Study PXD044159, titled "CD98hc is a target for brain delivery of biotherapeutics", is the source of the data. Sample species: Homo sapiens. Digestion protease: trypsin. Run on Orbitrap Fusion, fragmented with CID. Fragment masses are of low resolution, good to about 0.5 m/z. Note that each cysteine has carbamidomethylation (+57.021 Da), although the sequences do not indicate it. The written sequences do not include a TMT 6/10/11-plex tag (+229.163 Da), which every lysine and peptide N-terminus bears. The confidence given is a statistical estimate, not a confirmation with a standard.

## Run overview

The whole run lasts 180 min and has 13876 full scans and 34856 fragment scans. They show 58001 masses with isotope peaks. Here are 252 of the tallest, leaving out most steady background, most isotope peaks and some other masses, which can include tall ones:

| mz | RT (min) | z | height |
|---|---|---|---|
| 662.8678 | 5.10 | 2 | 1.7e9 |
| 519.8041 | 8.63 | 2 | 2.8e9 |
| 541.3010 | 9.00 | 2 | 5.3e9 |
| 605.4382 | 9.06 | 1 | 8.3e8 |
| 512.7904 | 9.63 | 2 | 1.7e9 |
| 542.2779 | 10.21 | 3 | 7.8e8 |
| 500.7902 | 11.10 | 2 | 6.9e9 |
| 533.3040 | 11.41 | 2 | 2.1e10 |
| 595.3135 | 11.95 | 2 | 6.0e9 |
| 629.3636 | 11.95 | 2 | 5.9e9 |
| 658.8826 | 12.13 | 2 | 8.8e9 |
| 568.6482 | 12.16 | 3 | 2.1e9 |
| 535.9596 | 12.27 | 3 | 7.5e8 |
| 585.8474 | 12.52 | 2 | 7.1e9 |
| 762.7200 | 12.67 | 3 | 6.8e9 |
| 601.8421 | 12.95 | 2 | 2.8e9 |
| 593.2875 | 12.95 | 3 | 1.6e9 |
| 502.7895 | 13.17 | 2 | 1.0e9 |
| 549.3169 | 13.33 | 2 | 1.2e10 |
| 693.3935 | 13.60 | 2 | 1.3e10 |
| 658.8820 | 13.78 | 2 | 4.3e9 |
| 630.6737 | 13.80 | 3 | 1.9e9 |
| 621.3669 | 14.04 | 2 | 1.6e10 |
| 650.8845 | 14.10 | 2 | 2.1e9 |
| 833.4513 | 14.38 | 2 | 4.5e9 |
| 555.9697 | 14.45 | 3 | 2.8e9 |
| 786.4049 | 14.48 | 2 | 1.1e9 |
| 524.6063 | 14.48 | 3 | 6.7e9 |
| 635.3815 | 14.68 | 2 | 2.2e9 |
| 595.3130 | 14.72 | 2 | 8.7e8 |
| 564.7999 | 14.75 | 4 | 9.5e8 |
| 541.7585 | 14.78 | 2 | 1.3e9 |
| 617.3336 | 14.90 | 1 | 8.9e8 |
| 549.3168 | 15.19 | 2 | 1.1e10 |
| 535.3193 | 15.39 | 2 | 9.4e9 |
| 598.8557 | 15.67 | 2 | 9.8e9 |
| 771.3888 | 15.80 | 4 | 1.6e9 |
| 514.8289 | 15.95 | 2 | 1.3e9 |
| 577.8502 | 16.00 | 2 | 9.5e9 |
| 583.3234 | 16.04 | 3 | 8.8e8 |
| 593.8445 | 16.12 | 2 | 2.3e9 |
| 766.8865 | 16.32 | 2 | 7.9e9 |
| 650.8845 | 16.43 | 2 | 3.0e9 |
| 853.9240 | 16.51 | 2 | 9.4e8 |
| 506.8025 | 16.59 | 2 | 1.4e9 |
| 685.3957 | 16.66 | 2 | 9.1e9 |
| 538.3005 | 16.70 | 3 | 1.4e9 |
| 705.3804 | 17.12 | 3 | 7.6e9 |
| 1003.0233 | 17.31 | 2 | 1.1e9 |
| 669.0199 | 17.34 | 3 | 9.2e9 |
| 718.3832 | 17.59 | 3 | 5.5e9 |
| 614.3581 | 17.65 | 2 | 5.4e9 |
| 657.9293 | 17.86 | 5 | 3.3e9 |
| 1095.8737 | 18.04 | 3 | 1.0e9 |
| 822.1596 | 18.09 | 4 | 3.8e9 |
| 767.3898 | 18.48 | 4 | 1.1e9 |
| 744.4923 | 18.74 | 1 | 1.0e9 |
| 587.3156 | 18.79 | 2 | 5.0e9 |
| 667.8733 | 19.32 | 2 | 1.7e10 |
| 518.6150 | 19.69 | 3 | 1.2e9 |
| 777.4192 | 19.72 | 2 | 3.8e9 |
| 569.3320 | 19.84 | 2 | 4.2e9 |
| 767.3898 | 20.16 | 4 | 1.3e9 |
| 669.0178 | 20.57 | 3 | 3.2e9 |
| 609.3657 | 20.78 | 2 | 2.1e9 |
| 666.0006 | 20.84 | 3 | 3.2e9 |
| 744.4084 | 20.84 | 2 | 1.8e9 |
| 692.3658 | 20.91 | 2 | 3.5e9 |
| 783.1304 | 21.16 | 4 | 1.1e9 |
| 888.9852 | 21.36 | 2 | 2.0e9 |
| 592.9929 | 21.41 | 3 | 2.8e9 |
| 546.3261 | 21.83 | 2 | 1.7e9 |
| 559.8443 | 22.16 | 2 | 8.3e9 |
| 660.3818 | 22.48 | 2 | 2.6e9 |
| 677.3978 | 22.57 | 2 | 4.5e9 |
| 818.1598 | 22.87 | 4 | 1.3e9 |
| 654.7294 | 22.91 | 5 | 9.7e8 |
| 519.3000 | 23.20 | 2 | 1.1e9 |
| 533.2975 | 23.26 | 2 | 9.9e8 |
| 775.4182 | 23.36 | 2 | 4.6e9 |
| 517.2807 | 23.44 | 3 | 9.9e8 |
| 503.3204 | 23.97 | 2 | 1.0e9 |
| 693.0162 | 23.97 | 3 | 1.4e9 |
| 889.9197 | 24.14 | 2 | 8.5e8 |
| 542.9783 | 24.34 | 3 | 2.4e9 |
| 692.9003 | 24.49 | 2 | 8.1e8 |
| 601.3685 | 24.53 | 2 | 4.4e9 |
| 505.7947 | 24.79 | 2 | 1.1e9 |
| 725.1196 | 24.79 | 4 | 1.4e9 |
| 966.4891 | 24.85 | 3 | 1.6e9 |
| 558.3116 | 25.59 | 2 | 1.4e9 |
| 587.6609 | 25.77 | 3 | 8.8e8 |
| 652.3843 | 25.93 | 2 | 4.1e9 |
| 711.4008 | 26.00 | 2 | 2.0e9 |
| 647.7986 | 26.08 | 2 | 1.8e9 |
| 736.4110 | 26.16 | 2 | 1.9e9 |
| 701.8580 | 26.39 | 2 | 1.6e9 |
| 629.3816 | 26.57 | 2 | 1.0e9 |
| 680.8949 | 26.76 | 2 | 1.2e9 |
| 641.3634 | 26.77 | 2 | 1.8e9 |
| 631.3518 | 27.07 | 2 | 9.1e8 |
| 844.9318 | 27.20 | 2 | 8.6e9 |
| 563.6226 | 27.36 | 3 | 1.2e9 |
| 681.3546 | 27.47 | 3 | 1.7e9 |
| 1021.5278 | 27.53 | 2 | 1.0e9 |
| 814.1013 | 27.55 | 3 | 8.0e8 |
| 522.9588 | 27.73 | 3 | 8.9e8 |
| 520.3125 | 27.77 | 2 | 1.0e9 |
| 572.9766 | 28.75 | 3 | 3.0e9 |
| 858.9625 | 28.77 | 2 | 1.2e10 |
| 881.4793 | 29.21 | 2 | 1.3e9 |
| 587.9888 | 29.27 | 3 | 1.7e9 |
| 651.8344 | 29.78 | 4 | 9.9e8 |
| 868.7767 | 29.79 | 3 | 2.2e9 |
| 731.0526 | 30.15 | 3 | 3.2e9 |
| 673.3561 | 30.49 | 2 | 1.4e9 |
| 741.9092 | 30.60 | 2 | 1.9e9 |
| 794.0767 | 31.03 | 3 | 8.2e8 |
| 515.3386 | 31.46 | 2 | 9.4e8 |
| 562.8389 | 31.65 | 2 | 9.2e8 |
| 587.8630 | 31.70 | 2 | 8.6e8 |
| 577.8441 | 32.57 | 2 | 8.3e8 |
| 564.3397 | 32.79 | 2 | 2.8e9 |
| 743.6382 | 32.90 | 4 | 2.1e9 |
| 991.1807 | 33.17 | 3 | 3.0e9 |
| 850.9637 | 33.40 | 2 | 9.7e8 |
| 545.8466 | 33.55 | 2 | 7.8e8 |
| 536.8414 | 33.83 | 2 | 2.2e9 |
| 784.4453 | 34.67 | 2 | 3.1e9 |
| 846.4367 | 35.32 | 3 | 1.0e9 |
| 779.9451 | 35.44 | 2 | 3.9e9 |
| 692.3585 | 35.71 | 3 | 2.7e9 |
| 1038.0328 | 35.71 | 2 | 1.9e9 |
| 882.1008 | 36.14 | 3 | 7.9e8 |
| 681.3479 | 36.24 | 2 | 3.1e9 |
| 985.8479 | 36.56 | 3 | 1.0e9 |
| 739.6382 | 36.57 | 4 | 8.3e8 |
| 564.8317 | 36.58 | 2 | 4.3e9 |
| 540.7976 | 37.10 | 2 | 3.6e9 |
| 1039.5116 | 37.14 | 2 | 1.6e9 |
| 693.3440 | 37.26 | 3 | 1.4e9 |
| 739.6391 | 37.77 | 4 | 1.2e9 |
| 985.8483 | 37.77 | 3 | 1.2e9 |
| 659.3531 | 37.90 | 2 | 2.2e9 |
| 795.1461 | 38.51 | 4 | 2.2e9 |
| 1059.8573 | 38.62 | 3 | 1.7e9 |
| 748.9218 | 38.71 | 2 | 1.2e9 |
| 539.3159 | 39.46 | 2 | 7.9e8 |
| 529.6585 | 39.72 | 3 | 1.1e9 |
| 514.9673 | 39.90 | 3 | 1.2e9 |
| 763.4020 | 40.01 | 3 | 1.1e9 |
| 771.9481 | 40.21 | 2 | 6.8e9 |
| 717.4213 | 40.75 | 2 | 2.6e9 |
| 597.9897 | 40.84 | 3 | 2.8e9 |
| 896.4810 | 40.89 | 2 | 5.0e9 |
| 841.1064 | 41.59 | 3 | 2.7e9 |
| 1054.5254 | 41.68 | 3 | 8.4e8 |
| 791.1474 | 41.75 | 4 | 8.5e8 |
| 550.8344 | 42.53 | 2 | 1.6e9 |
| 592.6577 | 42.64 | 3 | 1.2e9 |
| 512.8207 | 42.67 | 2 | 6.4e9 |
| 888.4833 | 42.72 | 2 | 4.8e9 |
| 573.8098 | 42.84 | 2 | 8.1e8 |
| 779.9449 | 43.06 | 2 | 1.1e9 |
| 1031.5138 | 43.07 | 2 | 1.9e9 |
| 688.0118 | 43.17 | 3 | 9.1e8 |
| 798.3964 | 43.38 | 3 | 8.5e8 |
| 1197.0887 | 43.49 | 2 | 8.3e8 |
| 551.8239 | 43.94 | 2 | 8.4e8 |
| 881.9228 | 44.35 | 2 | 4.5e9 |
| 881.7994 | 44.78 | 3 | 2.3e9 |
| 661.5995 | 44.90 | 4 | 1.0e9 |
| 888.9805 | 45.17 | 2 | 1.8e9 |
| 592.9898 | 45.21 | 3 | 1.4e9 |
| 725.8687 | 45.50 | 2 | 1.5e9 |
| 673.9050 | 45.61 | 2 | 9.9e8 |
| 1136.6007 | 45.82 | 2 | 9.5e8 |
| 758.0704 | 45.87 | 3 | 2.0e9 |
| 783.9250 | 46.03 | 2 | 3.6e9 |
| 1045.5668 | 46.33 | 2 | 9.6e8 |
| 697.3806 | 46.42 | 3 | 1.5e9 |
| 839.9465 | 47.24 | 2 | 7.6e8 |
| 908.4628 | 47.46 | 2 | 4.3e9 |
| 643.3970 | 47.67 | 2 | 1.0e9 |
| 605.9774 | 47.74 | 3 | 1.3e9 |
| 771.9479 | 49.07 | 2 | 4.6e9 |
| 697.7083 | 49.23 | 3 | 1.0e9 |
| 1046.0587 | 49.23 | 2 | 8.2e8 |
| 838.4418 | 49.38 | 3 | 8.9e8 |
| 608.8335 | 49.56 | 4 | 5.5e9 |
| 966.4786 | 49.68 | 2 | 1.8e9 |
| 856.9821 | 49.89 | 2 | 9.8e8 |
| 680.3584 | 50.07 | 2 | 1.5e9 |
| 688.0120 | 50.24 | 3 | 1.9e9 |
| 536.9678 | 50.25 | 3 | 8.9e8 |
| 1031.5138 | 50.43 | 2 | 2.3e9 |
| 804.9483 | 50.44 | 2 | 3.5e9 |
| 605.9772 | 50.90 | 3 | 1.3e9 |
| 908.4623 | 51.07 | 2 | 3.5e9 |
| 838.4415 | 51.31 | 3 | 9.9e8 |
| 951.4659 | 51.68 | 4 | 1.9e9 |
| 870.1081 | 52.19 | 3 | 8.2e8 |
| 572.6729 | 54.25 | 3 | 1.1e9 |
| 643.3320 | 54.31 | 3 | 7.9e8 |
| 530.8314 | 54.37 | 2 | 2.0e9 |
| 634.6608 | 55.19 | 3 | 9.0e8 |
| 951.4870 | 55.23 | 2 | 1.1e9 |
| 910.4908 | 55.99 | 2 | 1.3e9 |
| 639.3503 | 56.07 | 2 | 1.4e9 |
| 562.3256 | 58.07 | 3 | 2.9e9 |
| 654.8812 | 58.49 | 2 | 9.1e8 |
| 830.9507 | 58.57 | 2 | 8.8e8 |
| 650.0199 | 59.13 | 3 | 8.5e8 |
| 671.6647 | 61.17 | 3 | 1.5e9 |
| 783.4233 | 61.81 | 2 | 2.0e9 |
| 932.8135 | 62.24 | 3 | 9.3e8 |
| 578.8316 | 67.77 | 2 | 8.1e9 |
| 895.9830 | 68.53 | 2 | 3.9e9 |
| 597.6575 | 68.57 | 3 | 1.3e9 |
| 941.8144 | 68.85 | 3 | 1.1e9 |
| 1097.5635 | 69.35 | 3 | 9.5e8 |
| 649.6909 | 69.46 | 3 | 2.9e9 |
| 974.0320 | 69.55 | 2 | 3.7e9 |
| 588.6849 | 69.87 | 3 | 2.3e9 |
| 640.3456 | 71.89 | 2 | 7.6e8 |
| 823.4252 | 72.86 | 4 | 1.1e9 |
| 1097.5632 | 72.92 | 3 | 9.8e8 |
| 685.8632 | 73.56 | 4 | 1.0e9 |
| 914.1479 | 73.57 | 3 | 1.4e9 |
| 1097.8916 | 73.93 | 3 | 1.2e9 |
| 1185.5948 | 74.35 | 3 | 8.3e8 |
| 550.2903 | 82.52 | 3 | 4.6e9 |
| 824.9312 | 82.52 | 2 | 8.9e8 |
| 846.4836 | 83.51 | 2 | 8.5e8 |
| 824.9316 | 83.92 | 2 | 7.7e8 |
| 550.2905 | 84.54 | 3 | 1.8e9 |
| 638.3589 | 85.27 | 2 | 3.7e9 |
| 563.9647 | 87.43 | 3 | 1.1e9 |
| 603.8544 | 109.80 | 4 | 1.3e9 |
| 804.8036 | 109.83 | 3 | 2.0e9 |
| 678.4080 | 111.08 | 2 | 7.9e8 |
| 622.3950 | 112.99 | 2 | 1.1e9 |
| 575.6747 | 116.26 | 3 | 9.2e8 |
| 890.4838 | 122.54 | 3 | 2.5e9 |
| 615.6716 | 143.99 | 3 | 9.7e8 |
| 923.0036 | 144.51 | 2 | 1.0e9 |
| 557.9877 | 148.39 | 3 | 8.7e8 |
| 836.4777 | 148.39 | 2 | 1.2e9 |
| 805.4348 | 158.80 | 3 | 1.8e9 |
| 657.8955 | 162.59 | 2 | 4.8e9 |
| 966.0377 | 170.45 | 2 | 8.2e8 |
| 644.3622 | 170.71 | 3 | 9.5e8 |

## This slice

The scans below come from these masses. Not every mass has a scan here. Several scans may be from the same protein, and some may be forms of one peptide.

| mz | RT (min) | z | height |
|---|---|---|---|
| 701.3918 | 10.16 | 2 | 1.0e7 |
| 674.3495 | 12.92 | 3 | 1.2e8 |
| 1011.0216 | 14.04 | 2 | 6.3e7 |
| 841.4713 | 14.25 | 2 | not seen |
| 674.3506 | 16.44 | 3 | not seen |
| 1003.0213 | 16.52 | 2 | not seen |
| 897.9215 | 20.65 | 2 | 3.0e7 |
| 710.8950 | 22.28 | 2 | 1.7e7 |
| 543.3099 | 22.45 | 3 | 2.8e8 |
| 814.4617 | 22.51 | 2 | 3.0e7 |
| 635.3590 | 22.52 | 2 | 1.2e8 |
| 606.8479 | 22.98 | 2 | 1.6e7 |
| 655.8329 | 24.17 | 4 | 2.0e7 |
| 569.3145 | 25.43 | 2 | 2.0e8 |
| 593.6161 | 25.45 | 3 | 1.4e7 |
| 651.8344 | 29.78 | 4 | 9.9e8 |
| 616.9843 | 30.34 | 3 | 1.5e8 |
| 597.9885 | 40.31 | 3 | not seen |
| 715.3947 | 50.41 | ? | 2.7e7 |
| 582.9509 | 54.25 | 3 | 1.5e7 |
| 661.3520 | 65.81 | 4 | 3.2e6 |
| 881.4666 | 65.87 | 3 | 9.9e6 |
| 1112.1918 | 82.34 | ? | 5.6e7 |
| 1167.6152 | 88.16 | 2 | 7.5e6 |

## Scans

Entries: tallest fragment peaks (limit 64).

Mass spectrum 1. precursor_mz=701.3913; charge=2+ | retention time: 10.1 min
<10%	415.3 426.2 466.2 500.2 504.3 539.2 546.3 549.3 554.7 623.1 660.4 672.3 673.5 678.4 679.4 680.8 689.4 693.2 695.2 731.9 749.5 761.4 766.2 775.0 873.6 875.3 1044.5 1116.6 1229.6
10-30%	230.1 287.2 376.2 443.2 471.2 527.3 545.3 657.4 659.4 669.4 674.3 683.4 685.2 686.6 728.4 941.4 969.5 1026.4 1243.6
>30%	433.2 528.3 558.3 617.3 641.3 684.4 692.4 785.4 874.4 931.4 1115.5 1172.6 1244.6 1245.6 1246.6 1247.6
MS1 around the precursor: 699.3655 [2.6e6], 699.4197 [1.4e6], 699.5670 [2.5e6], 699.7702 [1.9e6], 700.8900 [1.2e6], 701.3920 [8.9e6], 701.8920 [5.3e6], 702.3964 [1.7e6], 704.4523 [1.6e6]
Assignments: 376.2 [y1 +K] | 433.2 [y2 +G] | 504.3 [y3 +A] | 617.3 [y4 +P[Oxidation]] | 674.3 [y5 +G] | 761.4 [y6 +S] | 874.4 [y7 +P[Oxidation]] | 931.4 [y8 +G] | 466.2 [y8²⁺] | 1115.5 [y10 +P[Oxidation]A] | 558.3 [y10²⁺] | 287.2 [b1 +G] | 471.2 [b3 +P[Oxidation]A] | 528.3 [b4 +G] | 641.3 [b5 +P[Oxidation]] | 728.4 [b6 +S] | 785.4 [b7 +G] | 969.5 [b9 +P[Oxidation]A] | 1026.4 [b10 +G] | 415.3 [y2-H2O] | 657.4 [y5-NH3] | 549.3 [y10-H2O²⁺] | 443.2 [a3] | 500.2 [a4] | 692.4 [parent-H2O²⁺] | 875.3 [y7 iso1] | 1116.6 [y10 iso1]
Peptide candidates: {"GP[Oxidation]AGP[Oxidation]SGP[Oxidation]AGK": 0.75, "none of these": 0.25}
Source protein: Collagen alpha-2(I) chain (COL1A2, P08123), if the peptide is right

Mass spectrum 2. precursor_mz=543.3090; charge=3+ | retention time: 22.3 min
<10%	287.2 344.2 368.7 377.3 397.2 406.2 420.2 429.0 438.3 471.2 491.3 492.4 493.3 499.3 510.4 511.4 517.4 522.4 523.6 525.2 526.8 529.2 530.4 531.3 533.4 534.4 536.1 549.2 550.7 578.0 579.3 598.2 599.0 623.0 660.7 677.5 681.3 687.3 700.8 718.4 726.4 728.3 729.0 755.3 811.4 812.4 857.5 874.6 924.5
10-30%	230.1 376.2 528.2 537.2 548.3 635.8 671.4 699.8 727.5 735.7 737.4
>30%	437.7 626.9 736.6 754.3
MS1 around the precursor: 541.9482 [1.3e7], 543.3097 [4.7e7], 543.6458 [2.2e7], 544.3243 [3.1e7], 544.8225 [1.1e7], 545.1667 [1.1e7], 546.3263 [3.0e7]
Assignments: 376.2 [y1 +K] | 491.3 [y2 +D] | 548.3 [y3 +G] | 437.7 [y6²⁺ +GIR] | 550.7 [y8²⁺ +PQ[Deamidated]] | 579.3 [y9²⁺ +G] | 671.4 [y11²⁺ +PS] | 287.2 [b1 +G] | 528.2 [b4 +PSG] | 754.3 [b6 +PQ[Deamidated]] | 811.4 [b7 +G] | 406.2 [b7²⁺] | 924.5 [b8 +I] | 626.9 [b11²⁺ +RGD] | 530.4 [y3-H2O] | 687.3 [y4-NH3] | 537.2 [parent-H2O³⁺] | 377.3 [y1 iso1] | 529.2 [b4 iso1] | 549.2 [y3 iso1] | 755.3 [b6 iso1] | 812.4 [b7 iso1]
Peptide candidates: {"GPSGPQ[Deamidated]GIRGDK": 0.98}
Source protein: Collagen alpha-2(I) chain (COL1A2, P08123)

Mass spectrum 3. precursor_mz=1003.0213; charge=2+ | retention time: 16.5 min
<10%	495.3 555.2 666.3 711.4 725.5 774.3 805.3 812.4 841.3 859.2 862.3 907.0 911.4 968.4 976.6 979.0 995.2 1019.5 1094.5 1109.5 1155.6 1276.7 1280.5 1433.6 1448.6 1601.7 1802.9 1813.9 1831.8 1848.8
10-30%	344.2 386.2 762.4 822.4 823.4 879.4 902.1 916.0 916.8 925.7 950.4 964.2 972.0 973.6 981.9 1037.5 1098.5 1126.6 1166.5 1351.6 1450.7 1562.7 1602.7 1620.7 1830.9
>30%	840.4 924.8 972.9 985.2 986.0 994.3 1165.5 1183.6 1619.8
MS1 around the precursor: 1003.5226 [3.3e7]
Assignments: 555.2 [y5] | 725.5 [y7 +P[Oxidation]G] | 879.4 [y9 +GP] | 1037.5 [y11 +SA] | 1094.5 [y12 +G] | 1165.5 [y13 +A] | 1351.6 [y15 +GE] | 1562.7 [y17 +PN] | 1619.8 [y18 +G] | 386.2 [b1 +R] | 711.4 [b5] | 840.4 [b6 +E] | 911.4 [b7 +A] | 968.4 [b8 +G] | 1126.6 [b10 +SA] | 1183.6 [b11 +G] | 1280.5 [b12 +P] | 1450.7 [b14 +P[Oxidation]G] | 774.3 [b15²⁺ +P] | 1830.9 [b18 +P[Oxidation]GL] | 916.0 [b18²⁺] | 805.3 [y8-NH3] | 1019.5 [y11-H2O] | 1276.7 [y14-H2O] | 1448.6 [y16-NH3] | 1601.7 [y18-H2O] | 1109.5 [b10-NH3] | 1433.6 [b14-NH3] | 1813.9 [b18-NH3] | 812.4 [a6] | 1155.6 [a11] | 1802.9 [a18] | 822.4 [y8 or b6-H2O] | 950.4 [y10 or b8-H2O] | 994.3 [parent-H2O²⁺] | 841.3 [b6 iso1] | 1620.7 [y18 iso1] | 1831.8 [b18 iso1]
Peptide candidates: {"RGPNGEAGSAGPP[Oxidation]GPP[Oxidation]GLR": 0.70, "none of these": 0.30}
Source protein: Collagen alpha-2(I) chain (COL1A2, P08123), if the peptide is right

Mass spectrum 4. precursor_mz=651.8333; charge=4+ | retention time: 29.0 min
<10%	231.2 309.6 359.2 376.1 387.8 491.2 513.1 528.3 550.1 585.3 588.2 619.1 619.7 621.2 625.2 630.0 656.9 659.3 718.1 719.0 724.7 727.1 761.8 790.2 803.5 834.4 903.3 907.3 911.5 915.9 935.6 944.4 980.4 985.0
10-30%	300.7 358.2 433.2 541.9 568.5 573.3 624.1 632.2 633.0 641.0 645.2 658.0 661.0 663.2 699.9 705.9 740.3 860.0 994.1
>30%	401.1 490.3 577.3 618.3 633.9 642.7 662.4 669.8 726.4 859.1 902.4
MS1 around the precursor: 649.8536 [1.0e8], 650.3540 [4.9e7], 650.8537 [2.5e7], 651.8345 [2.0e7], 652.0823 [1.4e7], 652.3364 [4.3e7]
Assignments: 376.1 [y1 +K] | 433.2 [y2 +G] | 490.3 [y3 +G] | 618.3 [y4 +Q] | 309.6 [y4²⁺] | 387.8 [y6²⁺ +GV] | 902.4 [y7 +Q] | 585.3 [y10²⁺ +P[Oxidation]GP] | 633.9 [y11²⁺ +P] | 662.4 [y12²⁺ +G] | 726.4 [y13²⁺ +Q] | 761.8 [y14²⁺ +A] | 358.2 [b2 +GA] | 528.3 [b4 +P[Oxidation]G] | 740.3 [b6 +PD] | 911.5 [b8 +GN] | 541.9 [b10²⁺ +NG] | 577.3 [b11²⁺ +A] | 669.8 [b13²⁺ +QG] | 803.5 [b16²⁺ +PP[Oxidation]G] | 915.9 [b18²⁺ +PQ] | 944.4 [b19²⁺ +G] | 994.1 [b20²⁺ +V] | 632.2 [b12-H2O²⁺] | 985.0 [b20-H2O²⁺] | 491.2 [y3 iso1] | 619.1 [y4 iso1] | 903.3 [y7 iso1]
Peptide candidates: {"GAP[Oxidation]GPDGNNGAQGPP[Oxidation]GPQGVQGGK": 0.70, "none of these": 0.30}
Source protein: Collagen alpha-2(I) chain (COL1A2, P08123), if the peptide is right

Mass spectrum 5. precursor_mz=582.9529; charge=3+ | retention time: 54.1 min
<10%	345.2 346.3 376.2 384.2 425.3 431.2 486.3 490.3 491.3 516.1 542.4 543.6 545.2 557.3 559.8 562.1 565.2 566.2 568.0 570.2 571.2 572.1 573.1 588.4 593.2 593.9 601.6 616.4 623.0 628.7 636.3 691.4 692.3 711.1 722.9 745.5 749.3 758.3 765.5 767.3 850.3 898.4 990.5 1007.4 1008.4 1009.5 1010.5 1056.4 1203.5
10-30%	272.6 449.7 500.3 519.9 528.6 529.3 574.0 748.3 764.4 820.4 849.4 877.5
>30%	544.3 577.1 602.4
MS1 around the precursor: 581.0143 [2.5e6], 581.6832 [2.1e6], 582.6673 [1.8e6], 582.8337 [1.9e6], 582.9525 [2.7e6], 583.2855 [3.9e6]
Assignments: 544.3 [y6] | 272.6 [y6²⁺] | 691.4 [y7 +F] | 748.3 [y8 +G] | 849.4 [y9 +T] | 425.3 [y9²⁺] | 568.0 [y12²⁺ +PGM] | 616.4 [y13²⁺ +P] | 767.3 [b7] | 898.4 [b8 +M] | 449.7 [b8²⁺] | 500.3 [b9²⁺ +T] | 1056.4 [b10 +G] | 528.6 [b10²⁺] | 1203.5 [b11 +F] | 602.4 [b11²⁺] | 758.3 [b15²⁺] | 384.2 [b2-H2O or b7²⁺] | 577.1 [parent-H2O³⁺] | 545.2 [y6 iso1] | 850.3 [y9 iso1]
Peptide candidates: {"GDGGPPGMTGFP[Oxidation]GAAGR": 0.75, "none of these": 0.25}
Source protein: Collagen alpha-2(I) chain (COL1A2, P08123), if the peptide is right

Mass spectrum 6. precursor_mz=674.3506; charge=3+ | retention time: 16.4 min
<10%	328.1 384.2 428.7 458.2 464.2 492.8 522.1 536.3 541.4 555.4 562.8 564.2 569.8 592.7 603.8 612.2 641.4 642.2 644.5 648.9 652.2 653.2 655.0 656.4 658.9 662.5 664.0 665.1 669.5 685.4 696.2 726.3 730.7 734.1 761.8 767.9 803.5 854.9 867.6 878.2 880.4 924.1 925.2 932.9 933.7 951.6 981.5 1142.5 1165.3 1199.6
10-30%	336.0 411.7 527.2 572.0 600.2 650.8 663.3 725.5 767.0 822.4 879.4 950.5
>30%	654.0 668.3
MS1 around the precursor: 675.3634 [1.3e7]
Assignments: 555.4 [y5] | 725.5 [y7 +P[Oxidation]G] | 822.4 [y8 +P] | 411.7 [y8²⁺] | 879.4 [y9 +G] | 950.5 [y10 +A] | 336.0 [b4²⁺] | 428.7 [b6²⁺ +GE] | 492.8 [b8²⁺ +AG] | 536.3 [b9²⁺ +S] | 1142.5 [b10 +A] | 572.0 [b10²⁺] | 1199.6 [b11 +G] | 600.2 [b11²⁺] | 648.9 [b12²⁺ +P] | 867.6 [b17²⁺] | 924.1 [b18²⁺ +L] | 527.2 [b9-H2O²⁺] | 668.3 [parent-H2O³⁺] | 726.3 [y7 iso1] | 880.4 [y9 iso1] | 951.6 [y10 iso1]
Peptide candidates: {"RGP[Oxidation]NGEAGSAGPP[Oxidation]GPP[Oxidation]GLR": 0.70, "none of these": 0.30}
Source protein: Collagen alpha-2(I) chain (COL1A2, P08123), if the peptide is right

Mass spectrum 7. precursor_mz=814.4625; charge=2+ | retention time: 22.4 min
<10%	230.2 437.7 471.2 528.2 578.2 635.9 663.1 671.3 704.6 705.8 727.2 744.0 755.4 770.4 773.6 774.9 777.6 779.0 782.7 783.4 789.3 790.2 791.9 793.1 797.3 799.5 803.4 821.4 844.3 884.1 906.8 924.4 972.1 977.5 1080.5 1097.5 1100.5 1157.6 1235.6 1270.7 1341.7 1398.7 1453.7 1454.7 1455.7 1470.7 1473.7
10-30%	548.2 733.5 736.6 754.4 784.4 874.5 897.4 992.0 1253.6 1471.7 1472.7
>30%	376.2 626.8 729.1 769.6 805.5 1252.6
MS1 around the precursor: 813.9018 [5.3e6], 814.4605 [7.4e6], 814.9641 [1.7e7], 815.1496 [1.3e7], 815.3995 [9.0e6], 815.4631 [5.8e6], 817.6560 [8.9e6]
Same neutral mass as scan 2, at another charge and at about the same time. Recurring here: that scan's b4, b6, b8, b11²⁺, y1, y3, y6²⁺ and y11²⁺.
Assignments: 376.2 [y1 +K] | 548.2 [y3 +GD] | 874.5 [y6 +GIR] | 437.7 [y6²⁺] | 1100.5 [y8 +PQ[Deamidated]] | 1157.6 [y9 +G] | 1341.7 [y11 +PS] | 671.3 [y11²⁺] | 471.2 [b3 +GPS] | 528.2 [b4 +G] | 754.4 [b6 +PQ[Deamidated]] | 924.4 [b8 +GI] | 1080.5 [b9 +R] | 1252.6 [b11 +GD] | 626.8 [b11²⁺] | 799.5 [y5-H2O] | 1235.6 [b11-NH3] | 783.4 [a7] | 805.5 [parent-H2O²⁺] | 755.4 [b6 iso1] | 1253.6 [b11 iso1]
Peptide candidates: {"GPSGPQ[Deamidated]GIRGDK": 0.99}
Source protein: Collagen alpha-2(I) chain (COL1A2, P08123)

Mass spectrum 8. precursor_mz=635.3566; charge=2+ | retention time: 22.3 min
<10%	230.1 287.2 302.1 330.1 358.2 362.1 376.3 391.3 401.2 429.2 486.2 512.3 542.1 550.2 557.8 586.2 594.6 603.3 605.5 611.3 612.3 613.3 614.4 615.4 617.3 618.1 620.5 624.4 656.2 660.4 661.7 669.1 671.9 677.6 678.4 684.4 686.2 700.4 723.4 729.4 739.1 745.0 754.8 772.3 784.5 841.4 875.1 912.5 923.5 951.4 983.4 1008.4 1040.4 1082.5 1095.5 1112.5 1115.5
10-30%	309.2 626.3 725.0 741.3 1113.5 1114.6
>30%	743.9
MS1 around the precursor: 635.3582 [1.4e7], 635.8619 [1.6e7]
Assignments: 586.2 [y6] | 784.5 [y8 +PT] | 841.4 [y9 +G] | 912.5 [y10 +A] | 983.4 [y11 +A] | 287.2 [b1 +G] | 358.2 [b2 +A] | 429.2 [b3 +A] | 486.2 [b4 +G] | 684.4 [b6 +PT] | 741.3 [b7 +G] | 951.4 [b9 +PI] | 1008.4 [b10 +G] | 1095.5 [b11 +S] | 330.1 [a2] | 401.2 [a3] | 923.5 [a9] | 626.3 [parent-H2O²⁺]
Peptide candidates: {"GAAGPTGPIGSR": 0.99}
Source protein: Collagen alpha-2(I) chain (COL1A2, P08123)

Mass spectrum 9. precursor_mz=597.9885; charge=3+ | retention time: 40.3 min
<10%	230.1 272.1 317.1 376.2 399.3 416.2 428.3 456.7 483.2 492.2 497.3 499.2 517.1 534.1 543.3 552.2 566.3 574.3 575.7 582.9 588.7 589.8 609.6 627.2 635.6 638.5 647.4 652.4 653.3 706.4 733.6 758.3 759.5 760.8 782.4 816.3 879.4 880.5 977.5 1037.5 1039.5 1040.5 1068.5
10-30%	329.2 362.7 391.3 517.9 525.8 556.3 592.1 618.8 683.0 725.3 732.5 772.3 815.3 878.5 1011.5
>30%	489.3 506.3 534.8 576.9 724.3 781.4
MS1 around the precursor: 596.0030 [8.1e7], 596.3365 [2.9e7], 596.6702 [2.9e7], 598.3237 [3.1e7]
Assignments: 272.1 [y2 +PR] | 329.2 [y3 +G] | 428.3 [y4 +V] | 556.3 [y6 +GA] | 627.2 [y7 +A] | 724.3 [y8 +P] | 362.7 [y8²⁺] | 781.4 [y9 +G] | 391.3 [y9²⁺] | 977.5 [y11 +PV] | 517.9 [y12²⁺ +G] | 416.2 [b2 +GE] | 574.3 [b4 +TG] | 758.3 [b6 +PS] | 815.3 [b7 +G] | 1011.5 [b9 +PV] | 506.3 [b9²⁺] | 1068.5 [b10 +G] | 534.8 [b10²⁺] | 618.8 [b12²⁺ +PA] | 647.4 [b13²⁺ +G] | 683.0 [b14²⁺ +A] | 732.5 [b15²⁺ +V] | 760.8 [b16²⁺ +G] | 706.4 [y8-H2O] | 497.3 [b9-H2O²⁺] | 525.8 [b10-H2O²⁺] | 489.3 [y11²⁺ or a3] | 592.1 [parent-H2O³⁺] | 725.3 [y8 iso1] | 782.4 [y9 iso1] | 816.3 [b7 iso1]
Peptide candidates: {"GETGPSGPVGPAGAVGPR": 0.99}
Source protein: Collagen alpha-2(I) chain (COL1A2, P08123)

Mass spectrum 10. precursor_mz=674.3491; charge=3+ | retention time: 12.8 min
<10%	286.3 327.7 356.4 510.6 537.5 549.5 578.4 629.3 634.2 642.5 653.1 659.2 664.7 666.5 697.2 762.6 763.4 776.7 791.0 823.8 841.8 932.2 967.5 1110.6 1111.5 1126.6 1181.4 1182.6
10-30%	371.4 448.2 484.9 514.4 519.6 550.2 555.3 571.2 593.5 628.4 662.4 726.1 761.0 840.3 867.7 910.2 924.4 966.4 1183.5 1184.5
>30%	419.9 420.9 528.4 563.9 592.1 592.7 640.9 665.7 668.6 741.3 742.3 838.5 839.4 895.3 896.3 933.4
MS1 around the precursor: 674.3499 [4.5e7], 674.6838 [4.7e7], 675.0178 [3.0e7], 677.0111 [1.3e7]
Assignments: 571.2 [y5] | 286.3 [y5²⁺] | 628.4 [y6 +G] | 741.3 [y7 +P[Oxidation]] | 371.4 [y7²⁺] | 838.5 [y8 +P] | 895.3 [y9 +G] | 448.2 [y9²⁺] | 966.4 [y10 +A] | 1110.6 [y12 +GS] | 1181.4 [y13 +A] | 327.7 [b4²⁺] | 356.4 [b5²⁺ +G] | 484.9 [b8²⁺ +EAG] | 528.4 [b9²⁺ +S] | 1126.6 [b10 +A] | 563.9 [b10²⁺] | 1183.5 [b11 +G] | 592.7 [b11²⁺] | 640.9 [b12²⁺ +P] | 697.2 [b13²⁺ +P[Oxidation]] | 726.1 [b14²⁺ +G] | 867.7 [b17²⁺ +P[Oxidation]P[Oxidation]G] | 924.4 [b18²⁺ +L] | 668.6 [parent-H2O³⁺] | 629.3 [y6 iso1] | 742.3 [y7 iso1] | 896.3 [y9 iso1] | 967.5 [y10 iso1]
Peptide candidates: {"RGPNGEAGSAGPP[Oxidation]GP[Oxidation]P[Oxidation]GLR": 0.75, "none of these": 0.25}
Source protein: Collagen alpha-2(I) chain (COL1A2, P08123), if the peptide is right

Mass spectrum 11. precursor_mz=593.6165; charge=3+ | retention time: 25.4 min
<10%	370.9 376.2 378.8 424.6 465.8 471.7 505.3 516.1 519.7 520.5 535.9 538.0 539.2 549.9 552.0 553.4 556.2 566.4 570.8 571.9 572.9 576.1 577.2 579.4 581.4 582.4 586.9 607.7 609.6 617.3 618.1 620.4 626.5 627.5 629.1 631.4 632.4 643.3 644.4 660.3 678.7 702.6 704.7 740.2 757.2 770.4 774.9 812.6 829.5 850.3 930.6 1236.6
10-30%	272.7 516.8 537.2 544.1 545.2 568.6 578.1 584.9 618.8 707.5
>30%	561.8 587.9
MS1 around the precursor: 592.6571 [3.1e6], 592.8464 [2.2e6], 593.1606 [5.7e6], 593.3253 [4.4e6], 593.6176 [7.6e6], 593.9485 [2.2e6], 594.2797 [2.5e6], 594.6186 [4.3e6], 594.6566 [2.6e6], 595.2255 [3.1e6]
Assignments: no assignments
Peptide candidates: unassigned

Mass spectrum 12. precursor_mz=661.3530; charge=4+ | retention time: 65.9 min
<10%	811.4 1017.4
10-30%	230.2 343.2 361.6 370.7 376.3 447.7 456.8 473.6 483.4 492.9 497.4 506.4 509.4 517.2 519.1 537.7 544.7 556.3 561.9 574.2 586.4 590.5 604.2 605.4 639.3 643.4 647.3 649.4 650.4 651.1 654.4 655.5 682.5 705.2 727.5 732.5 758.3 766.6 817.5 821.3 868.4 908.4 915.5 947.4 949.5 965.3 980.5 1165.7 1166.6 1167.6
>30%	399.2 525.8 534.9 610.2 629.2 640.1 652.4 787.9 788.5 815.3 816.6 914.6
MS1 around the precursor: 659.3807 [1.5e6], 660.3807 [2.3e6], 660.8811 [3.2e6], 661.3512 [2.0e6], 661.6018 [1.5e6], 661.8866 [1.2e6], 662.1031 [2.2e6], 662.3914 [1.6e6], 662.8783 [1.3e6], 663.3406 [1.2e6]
Assignments: 561.9 [y11²⁺] | 590.5 [y12²⁺ +G] | 640.1 [y13²⁺ +V] | 787.9 [y17²⁺] | 525.8 [y17³⁺] | 816.6 [y18²⁺ +G] | 914.6 [y20²⁺ +PV] | 629.2 [y21³⁺ +G] | 517.2 [b3 +GET] | 574.2 [b4 +G] | 758.3 [b6 +PS] | 815.3 [b7 +G] | 534.9 [b10²⁺ +PVG] | 1165.7 [b11 +P] | 647.3 [b13²⁺ +AG] | 732.5 [b15²⁺ +AV] | 556.3 [b4-H2O] | 1166.6 [b11 iso1]
Peptide candidates: {"GETGPSGPVGPAGAVGPRGPSGPQ[Deamidated]GIR": 0.30, "GETGPSGPVGPAGAVGPR[Deamidated]GPSGPQGIR": 0.25, "none of these": 0.45}
Source protein: Collagen alpha-2(I) chain (COL1A2, P08123), if the peptide is right

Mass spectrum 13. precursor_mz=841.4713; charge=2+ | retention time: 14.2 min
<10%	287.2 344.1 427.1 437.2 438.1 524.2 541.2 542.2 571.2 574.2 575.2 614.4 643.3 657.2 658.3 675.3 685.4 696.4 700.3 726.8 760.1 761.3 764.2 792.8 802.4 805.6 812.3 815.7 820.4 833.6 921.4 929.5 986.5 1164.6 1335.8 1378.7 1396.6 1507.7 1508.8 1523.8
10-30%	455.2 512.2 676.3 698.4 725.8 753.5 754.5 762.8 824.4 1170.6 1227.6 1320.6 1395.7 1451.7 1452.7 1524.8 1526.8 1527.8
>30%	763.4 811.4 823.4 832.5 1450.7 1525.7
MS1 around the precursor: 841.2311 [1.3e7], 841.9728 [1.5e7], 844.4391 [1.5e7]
Assignments: 929.5 [y7] | 986.5 [y8 +G] | 1170.6 [y10 +PS] | 1227.6 [y11 +G] | 614.4 [y11²⁺] | 1395.7 [y13 +PA] | 698.4 [y13²⁺] | 287.2 [b1 +G] | 455.2 [b3 +PA] | 512.2 [b4 +G] | 696.4 [b6 +PS] | 753.5 [b7 +G] | 921.4 [b9 +PA] | 1335.8 [b11 +GK] | 1450.7 [b12 +D] | 725.8 [b12²⁺] | 1507.7 [b13 +G] | 754.5 [b13²⁺] | 1378.7 [y13-NH3] | 437.2 [b3-H2O] | 427.1 [a3] | 832.5 [parent-H2O²⁺] | 1396.6 [y13 iso1] | 1451.7 [b12 iso1] | 1508.8 [b13 iso1]
Peptide candidates: {"GPAGPSGPAGKDGR": 0.99}
Source protein: Collagen alpha-2(I) chain (COL1A2, P08123)

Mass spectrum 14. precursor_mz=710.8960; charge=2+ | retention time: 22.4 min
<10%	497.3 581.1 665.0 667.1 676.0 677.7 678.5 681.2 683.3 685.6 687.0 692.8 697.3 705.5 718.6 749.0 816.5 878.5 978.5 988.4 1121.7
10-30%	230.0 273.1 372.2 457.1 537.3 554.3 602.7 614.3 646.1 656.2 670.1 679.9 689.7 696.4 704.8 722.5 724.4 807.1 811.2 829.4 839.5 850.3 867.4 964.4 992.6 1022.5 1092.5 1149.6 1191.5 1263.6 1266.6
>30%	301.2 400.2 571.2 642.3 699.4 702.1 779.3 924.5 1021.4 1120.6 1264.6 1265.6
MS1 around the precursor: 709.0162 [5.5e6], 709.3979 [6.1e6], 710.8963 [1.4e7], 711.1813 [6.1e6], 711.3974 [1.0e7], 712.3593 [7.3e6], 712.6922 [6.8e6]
Assignments: 497.3 [y5] | 722.5 [y8 +PAG] | 779.3 [y9 +G] | 964.4 [y11 +NA] | 1021.4 [y12 +G] | 1120.6 [y13 +V] | 301.2 [b1 +A] | 457.1 [b3 +VG] | 571.2 [b4 +N] | 642.3 [b5 +A] | 699.4 [b6 +G] | 867.4 [b8 +PA] | 924.5 [b9 +G] | 1092.5 [b11 +PA] | 1149.6 [b12 +G] | 537.3 [y6-NH3] | 681.2 [b6-H2O] | 273.1 [a1] | 372.2 [a2] | 614.3 [a5] | 400.2 [y4 or b2] | 554.3 [y6 or b4-NH3] | 702.1 [parent-H2O²⁺] | 1022.5 [y12 iso1] | 1121.7 [y13 iso1]
Peptide candidates: {"AVGNAGPAGPAGPR": 0.99}
Source protein: Collagen alpha-2(I) chain (COL1A2, P08123)

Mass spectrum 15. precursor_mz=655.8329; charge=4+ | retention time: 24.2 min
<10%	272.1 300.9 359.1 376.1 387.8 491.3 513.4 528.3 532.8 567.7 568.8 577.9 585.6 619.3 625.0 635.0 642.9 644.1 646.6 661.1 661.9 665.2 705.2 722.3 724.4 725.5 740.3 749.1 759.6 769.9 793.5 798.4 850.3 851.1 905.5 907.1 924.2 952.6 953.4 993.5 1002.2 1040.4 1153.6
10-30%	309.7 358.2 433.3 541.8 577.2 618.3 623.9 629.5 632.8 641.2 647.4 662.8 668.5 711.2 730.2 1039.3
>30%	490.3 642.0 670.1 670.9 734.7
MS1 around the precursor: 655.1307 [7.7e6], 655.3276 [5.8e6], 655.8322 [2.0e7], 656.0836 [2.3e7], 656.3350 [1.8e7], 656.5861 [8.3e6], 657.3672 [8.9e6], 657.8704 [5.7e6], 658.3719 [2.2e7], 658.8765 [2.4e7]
Assignments: 376.1 [y1 +K] | 433.3 [y2 +G] | 490.3 [y3 +G] | 618.3 [y4 +Q] | 309.7 [y4²⁺] | 734.7 [y13²⁺] | 769.9 [y14²⁺ +A] | 798.4 [y15²⁺ +G] | 358.2 [b2 +GA] | 528.3 [b4 +P[Oxidation]G] | 740.3 [b6 +PD] | 541.8 [b10²⁺] | 1153.6 [b11 +A] | 577.2 [b11²⁺] | 641.2 [b12²⁺ +Q] | 670.1 [b13²⁺ +G] | 952.6 [b19²⁺] | 1002.2 [b20²⁺ +V] | 722.3 [b6-H2O] | 359.1 [b2 iso1] | 491.3 [y3 iso1] | 619.3 [y4 iso1]
Peptide candidates: {"GAP[Oxidation]GPDGNNGAQGP[Oxidation]P[Oxidation]GPQGVQGGK": 0.45, "GAP[Oxidation]GPDGNNGAQGPP[Oxidation]GP[Oxidation]QGVQGGK": 0.25, "none of these": 0.30}
Source protein: Collagen alpha-2(I) chain (COL1A2, P08123), if the peptide is right

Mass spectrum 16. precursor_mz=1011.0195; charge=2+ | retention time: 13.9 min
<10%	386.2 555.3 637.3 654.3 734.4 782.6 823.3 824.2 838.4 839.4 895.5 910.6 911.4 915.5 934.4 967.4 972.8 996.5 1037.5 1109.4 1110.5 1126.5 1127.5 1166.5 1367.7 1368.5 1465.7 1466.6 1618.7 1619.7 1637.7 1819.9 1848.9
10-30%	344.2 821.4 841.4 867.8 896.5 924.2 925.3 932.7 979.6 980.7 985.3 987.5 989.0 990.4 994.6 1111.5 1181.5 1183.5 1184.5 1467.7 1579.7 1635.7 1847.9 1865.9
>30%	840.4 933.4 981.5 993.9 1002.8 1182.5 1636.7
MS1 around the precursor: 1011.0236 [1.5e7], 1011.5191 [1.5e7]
Assignments: 555.3 [y5] | 838.4 [y8 +P[Oxidation]P[Oxidation]G] | 895.5 [y9 +G] | 1110.5 [y12 +GSA] | 1181.5 [y13 +A] | 1367.7 [y15 +GE] | 1635.7 [y18 +GPN] | 386.2 [b1 +R] | 654.3 [b4 +GPN] | 840.4 [b6 +GE] | 1126.5 [b10] | 1466.6 [b14] | 782.6 [b15²⁺ +P] | 924.2 [b18²⁺ +P[Oxidation]GL] | 821.4 [y8-NH3] | 1618.7 [y18-NH3] | 637.3 [b4-NH3] | 823.3 [b6-NH3] | 1037.5 [b9-H2O] | 1109.4 [b10-NH3] | 1166.5 [b11-NH3] | 1002.8 [parent-NH3²⁺] | 841.4 [b6 iso1] | 1619.7 [y18-NH3 iso1]
Peptide candidates: {"RGPNGEAGSAGP[Oxidation]P[Oxidation]GPP[Oxidation]GLR": 0.70, "none of these": 0.30}
Source protein: Collagen alpha-2(I) chain (COL1A2, P08123), if the peptide is right

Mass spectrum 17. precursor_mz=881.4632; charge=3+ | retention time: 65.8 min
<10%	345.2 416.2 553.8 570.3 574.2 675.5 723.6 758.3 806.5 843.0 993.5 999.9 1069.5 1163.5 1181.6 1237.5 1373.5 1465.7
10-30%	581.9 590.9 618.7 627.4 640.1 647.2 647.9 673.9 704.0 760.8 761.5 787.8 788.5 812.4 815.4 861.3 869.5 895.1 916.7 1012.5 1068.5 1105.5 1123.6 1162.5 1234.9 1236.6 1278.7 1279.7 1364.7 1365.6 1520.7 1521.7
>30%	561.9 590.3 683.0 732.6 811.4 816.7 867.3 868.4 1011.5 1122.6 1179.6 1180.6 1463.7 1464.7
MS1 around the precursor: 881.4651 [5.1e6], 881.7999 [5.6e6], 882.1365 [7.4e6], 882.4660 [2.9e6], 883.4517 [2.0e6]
Against scan 9, the neutral mass is about 850.42 Da heavier. Recurring here: scan 9's b6, b7, b9, b10, b13²⁺, b14²⁺, b15²⁺ and b16²⁺. Moved by the same mass, divided by the ion's charge: that scan's y2 to 1122.6 (y11 here), y3 to 1179.6 (y12 here), y4 to 1278.7 (y13 here), y8²⁺ to 787.8 (y17²⁺ here), y9²⁺ to 816.7 (y18²⁺ here).
Assignments: 345.2 [y3 +GIR] | 570.3 [y5 +PQ] | 627.4 [y6 +G] | 811.4 [y8 +PS] | 868.4 [y9 +G] | 1122.6 [y11 +PR[Deamidated]] | 561.9 [y11²⁺] | 1179.6 [y12 +G] | 590.3 [y12²⁺] | 1278.7 [y13 +V] | 640.1 [y13²⁺] | 675.5 [y14²⁺ +A] | 704.0 [y15²⁺ +G] | 787.8 [y17²⁺ +PA] | 816.7 [y18²⁺ +G] | 416.2 [b2 +GE] | 574.2 [b4 +TG] | 758.3 [b6 +PS] | 815.4 [b7 +G] | 1011.5 [b9 +PV] | 1068.5 [b10 +G] | 1236.6 [b12 +PA] | 647.2 [b13²⁺ +G] | 1364.7 [b14 +A] | 683.0 [b14²⁺] | 1463.7 [b15 +V] | 732.6 [b15²⁺] | 1520.7 [b16 +G] | 760.8 [b16²⁺] | 916.7 [b19²⁺ +PR[Deamidated]G] | 1234.9 [b26²⁺] | 1162.5 [y12-NH3] | 993.5 [b9-H2O] | 673.9 [b14-H2O²⁺] | 812.4 [y8 iso1] | 869.5 [y9 iso1] | 1012.5 [b9 iso1] | 1069.5 [b10 iso1] | 1123.6 [y11 iso1] | 1163.5 [y12-NH3 iso1] | 1180.6 [y12 iso1] | 1237.5 [b12 iso1] | 1279.7 [y13 iso1] | 1365.6 [b14 iso1] | 1464.7 [b15 iso1] | 1521.7 [b16 iso1]
Peptide candidates: {"GETGPSGPVGPAGAVGPR[Deamidated]GPSGPQGIR": 0.90}
Source protein: Collagen alpha-2(I) chain (COL1A2, P08123)

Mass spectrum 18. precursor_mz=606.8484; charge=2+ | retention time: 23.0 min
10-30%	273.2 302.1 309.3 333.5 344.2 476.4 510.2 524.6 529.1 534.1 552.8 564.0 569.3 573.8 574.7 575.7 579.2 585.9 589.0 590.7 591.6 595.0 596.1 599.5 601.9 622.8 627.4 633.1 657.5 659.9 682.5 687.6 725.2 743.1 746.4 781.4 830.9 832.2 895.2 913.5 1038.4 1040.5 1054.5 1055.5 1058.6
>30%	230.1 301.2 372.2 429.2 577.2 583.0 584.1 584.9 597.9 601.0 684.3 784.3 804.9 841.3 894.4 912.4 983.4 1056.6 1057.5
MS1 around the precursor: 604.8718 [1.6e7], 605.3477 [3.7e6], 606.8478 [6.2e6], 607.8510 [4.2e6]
Compared with scan 8, the neutral mass is about 57.02 Da lighter. Shared peaks include that scan's y8, y9 and y10. Shifted by that mass: that scan's b2 to 301.2 (b1 here), b3 to 372.2 (b2 here), b4 to 429.2 (b3 here), b6 to 627.4 (b5 here), b7 to 684.3 (b6 here).
Assignments: 529.1 [y5] | 784.3 [y8 +PTG] | 841.3 [y9 +G] | 912.4 [y10 +A] | 301.2 [b1 +A] | 372.2 [b2 +A] | 429.2 [b3 +G] | 627.4 [b5 +PT] | 684.3 [b6 +G] | 781.4 [b7 +P] | 894.4 [b8 +I] | 1038.4 [b10 +GS] | 273.2 [a1] | 344.2 [a2] | 597.9 [parent-H2O²⁺] | 895.2 [b8 iso1] | 913.5 [y10 iso1]
Peptide candidates: {"AAGPTGPIGSR": 0.99}
Source protein: Collagen alpha-2(I) chain (COL1A2, P08123)

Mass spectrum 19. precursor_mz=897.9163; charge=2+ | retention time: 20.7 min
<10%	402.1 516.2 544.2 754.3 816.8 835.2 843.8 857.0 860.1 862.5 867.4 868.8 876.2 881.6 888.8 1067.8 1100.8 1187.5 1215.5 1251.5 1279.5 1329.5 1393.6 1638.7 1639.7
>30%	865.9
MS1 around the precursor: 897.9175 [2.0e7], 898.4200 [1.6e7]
Assignments: 544.2 [y6] | 402.1 [b2 +GD] | 516.2 [b4 +GG] | 1251.5 [b11] | 888.8 [parent-H2O²⁺]
Peptide candidates: {"GDGGP[Oxidation]P[Oxidation]GM[Oxidation]TGFP[Oxidation]GAAGR": 0.35, "none of these": 0.65}
Source protein: Collagen alpha-2(I) chain (COL1A2, P08123), if the peptide is right

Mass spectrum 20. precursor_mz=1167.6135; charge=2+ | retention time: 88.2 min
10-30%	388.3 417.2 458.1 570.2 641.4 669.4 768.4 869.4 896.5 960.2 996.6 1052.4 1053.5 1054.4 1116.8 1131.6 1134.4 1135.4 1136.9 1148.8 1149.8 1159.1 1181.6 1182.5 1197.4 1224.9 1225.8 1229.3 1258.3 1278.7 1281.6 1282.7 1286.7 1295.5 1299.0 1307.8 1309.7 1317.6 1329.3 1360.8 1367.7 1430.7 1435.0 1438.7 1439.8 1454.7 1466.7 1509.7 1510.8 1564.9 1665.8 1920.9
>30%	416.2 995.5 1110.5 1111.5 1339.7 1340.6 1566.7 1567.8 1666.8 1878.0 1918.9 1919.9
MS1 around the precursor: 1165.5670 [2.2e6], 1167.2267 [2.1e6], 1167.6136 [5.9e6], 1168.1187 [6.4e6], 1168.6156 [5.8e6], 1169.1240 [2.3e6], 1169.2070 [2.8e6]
Assignments: 458.1 [y4] | 869.4 [y9] | 1053.5 [y11 +PS] | 1110.5 [y12 +G] | 1181.6 [y13 +A] | 1282.7 [y14 +T] | 1339.7 [y15 +G] | 1438.7 [y16 +V] | 1509.7 [y17 +A] | 1566.7 [y18 +G] | 1665.8 [y19 +V] | 1918.9 [y22 +PGV] | 960.2 [y22²⁺] | 416.2 [b2 +GE] | 570.2 [b4 +PG] | 669.4 [b5 +V] | 768.4 [b6 +V] | 896.5 [b8 +GA] | 995.5 [b9 +V] | 1281.6 [b13] | 1360.8 [b14-H2O] | 388.3 [a2] | 641.4 [a5] | 417.2 [b2 iso1] | 996.6 [b9 iso1] | 1054.4 [y11 iso1] | 1111.5 [y12 iso1] | 1182.5 [y13 iso1] | 1439.8 [y16 iso1] | 1510.8 [y17 iso1]
Peptide candidates: {"GEPGVVGAVGTAGPSGPSGLPGER": 0.99}
Source protein: Collagen alpha-2(I) chain (COL1A2, P08123)

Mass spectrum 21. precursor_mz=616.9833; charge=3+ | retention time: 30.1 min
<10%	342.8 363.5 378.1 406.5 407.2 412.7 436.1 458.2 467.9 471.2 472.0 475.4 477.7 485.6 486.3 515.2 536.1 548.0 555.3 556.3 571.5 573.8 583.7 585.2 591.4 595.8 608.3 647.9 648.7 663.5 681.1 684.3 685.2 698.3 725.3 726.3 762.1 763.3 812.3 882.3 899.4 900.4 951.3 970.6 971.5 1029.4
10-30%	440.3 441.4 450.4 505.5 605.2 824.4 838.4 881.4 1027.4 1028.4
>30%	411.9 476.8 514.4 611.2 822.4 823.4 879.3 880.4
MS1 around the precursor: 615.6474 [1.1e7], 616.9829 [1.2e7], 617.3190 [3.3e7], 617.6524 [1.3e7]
Assignments: 458.2 [y4] | 725.3 [y7 +P[Oxidation]GP] | 822.4 [y8 +P] | 411.9 [y8²⁺] | 879.3 [y9 +G] | 440.3 [y9²⁺] | 684.3 [b5] | 812.3 [b7 +AG] | 899.4 [b8 +S] | 450.4 [b8²⁺] | 485.6 [b9²⁺ +A] | 1027.4 [b10 +G] | 514.4 [b10²⁺] | 838.4 [b17²⁺] | 476.8 [b9-H2O²⁺] | 505.5 [b10-H2O²⁺] | 647.9 [y14²⁺ or b13²⁺] | 611.2 [parent-H2O³⁺] | 1028.4 [b10 iso1]
Peptide candidates: {"GPNGEAGSAGPP[Oxidation]GPP[Oxidation]GLR": 0.30, "GPNGEAGSAGPPGP[Oxidation]P[Oxidation]GLR": 0.10, "none of these": 0.60}
Source protein: Collagen alpha-2(I) chain (COL1A2, P08123), if the peptide is right

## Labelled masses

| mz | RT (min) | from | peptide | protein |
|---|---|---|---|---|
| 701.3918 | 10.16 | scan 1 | GP[Oxidation]AGP[Oxidation]SGP[Oxidation]AGK (uncertain) | COL1A2, if the peptide is right |
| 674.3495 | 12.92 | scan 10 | RGPNGEAGSAGPP[Oxidation]GP[Oxidation]P[Oxidation]GLR (uncertain) | COL1A2, if the peptide is right |
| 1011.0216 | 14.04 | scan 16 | RGPNGEAGSAGP[Oxidation]P[Oxidation]GPP[Oxidation]GLR (uncertain) | COL1A2, if the peptide is right |
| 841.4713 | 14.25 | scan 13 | GPAGPSGPAGKDGR | COL1A2 |
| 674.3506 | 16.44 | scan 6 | RGP[Oxidation]NGEAGSAGPP[Oxidation]GPP[Oxidation]GLR (uncertain) | COL1A2, if the peptide is right |
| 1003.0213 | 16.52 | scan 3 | RGPNGEAGSAGPP[Oxidation]GPP[Oxidation]GLR (uncertain) | COL1A2, if the peptide is right |
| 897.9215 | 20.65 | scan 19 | GDGGP[Oxidation]P[Oxidation]GM[Oxidation]TGFP[Oxidation]GAAGR (only a guess) | COL1A2, if the peptide is right |
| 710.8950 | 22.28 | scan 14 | AVGNAGPAGPAGPR | COL1A2 |
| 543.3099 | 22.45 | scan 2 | GPSGPQ[Deamidated]GIRGDK | COL1A2 |
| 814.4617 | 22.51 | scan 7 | GPSGPQ[Deamidated]GIRGDK | COL1A2 |
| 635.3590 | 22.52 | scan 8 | GAAGPTGPIGSR | COL1A2 |
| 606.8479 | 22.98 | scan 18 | AAGPTGPIGSR | COL1A2 |
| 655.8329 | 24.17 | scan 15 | GAP[Oxidation]GPDGNNGAQGP[Oxidation]P[Oxidation]GPQGVQGGK (only a guess) | COL1A2, if the peptide is right |
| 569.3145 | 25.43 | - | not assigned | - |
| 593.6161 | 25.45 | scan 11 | not assigned | - |
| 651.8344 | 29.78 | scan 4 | GAP[Oxidation]GPDGNNGAQGPP[Oxidation]GPQGVQGGK (uncertain) | COL1A2, if the peptide is right |
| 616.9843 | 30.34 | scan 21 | GPNGEAGSAGPP[Oxidation]GPP[Oxidation]GLR (only a guess) | COL1A2, if the peptide is right |
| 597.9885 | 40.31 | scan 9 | GETGPSGPVGPAGAVGPR | COL1A2 |
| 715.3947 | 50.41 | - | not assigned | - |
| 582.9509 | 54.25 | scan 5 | GDGGPPGMTGFP[Oxidation]GAAGR (uncertain) | COL1A2, if the peptide is right |
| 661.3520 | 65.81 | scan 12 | GETGPSGPVGPAGAVGPRGPSGPQ[Deamidated]GIR (only a guess) | COL1A2, if the peptide is right |
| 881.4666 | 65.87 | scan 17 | GETGPSGPVGPAGAVGPR[Deamidated]GPSGPQGIR | COL1A2 |
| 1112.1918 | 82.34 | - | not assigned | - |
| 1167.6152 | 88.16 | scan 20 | GEPGVVGAVGTAGPSGPSGLPGER | COL1A2 |

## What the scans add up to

- Scans 2, 7, 8, 9, 13, 14, 17, 18 and 20: 8 peptides of Collagen alpha-2(I) chain (COL1A2, P08123). These scans cover residues 269-282, 598-609, 622-645, 979-1008 and 1054-1067 of its 1366 residues. Scans 1, 3, 4, 5, 6, 10, 12, 15, 16, 19 and 21 may belong here too.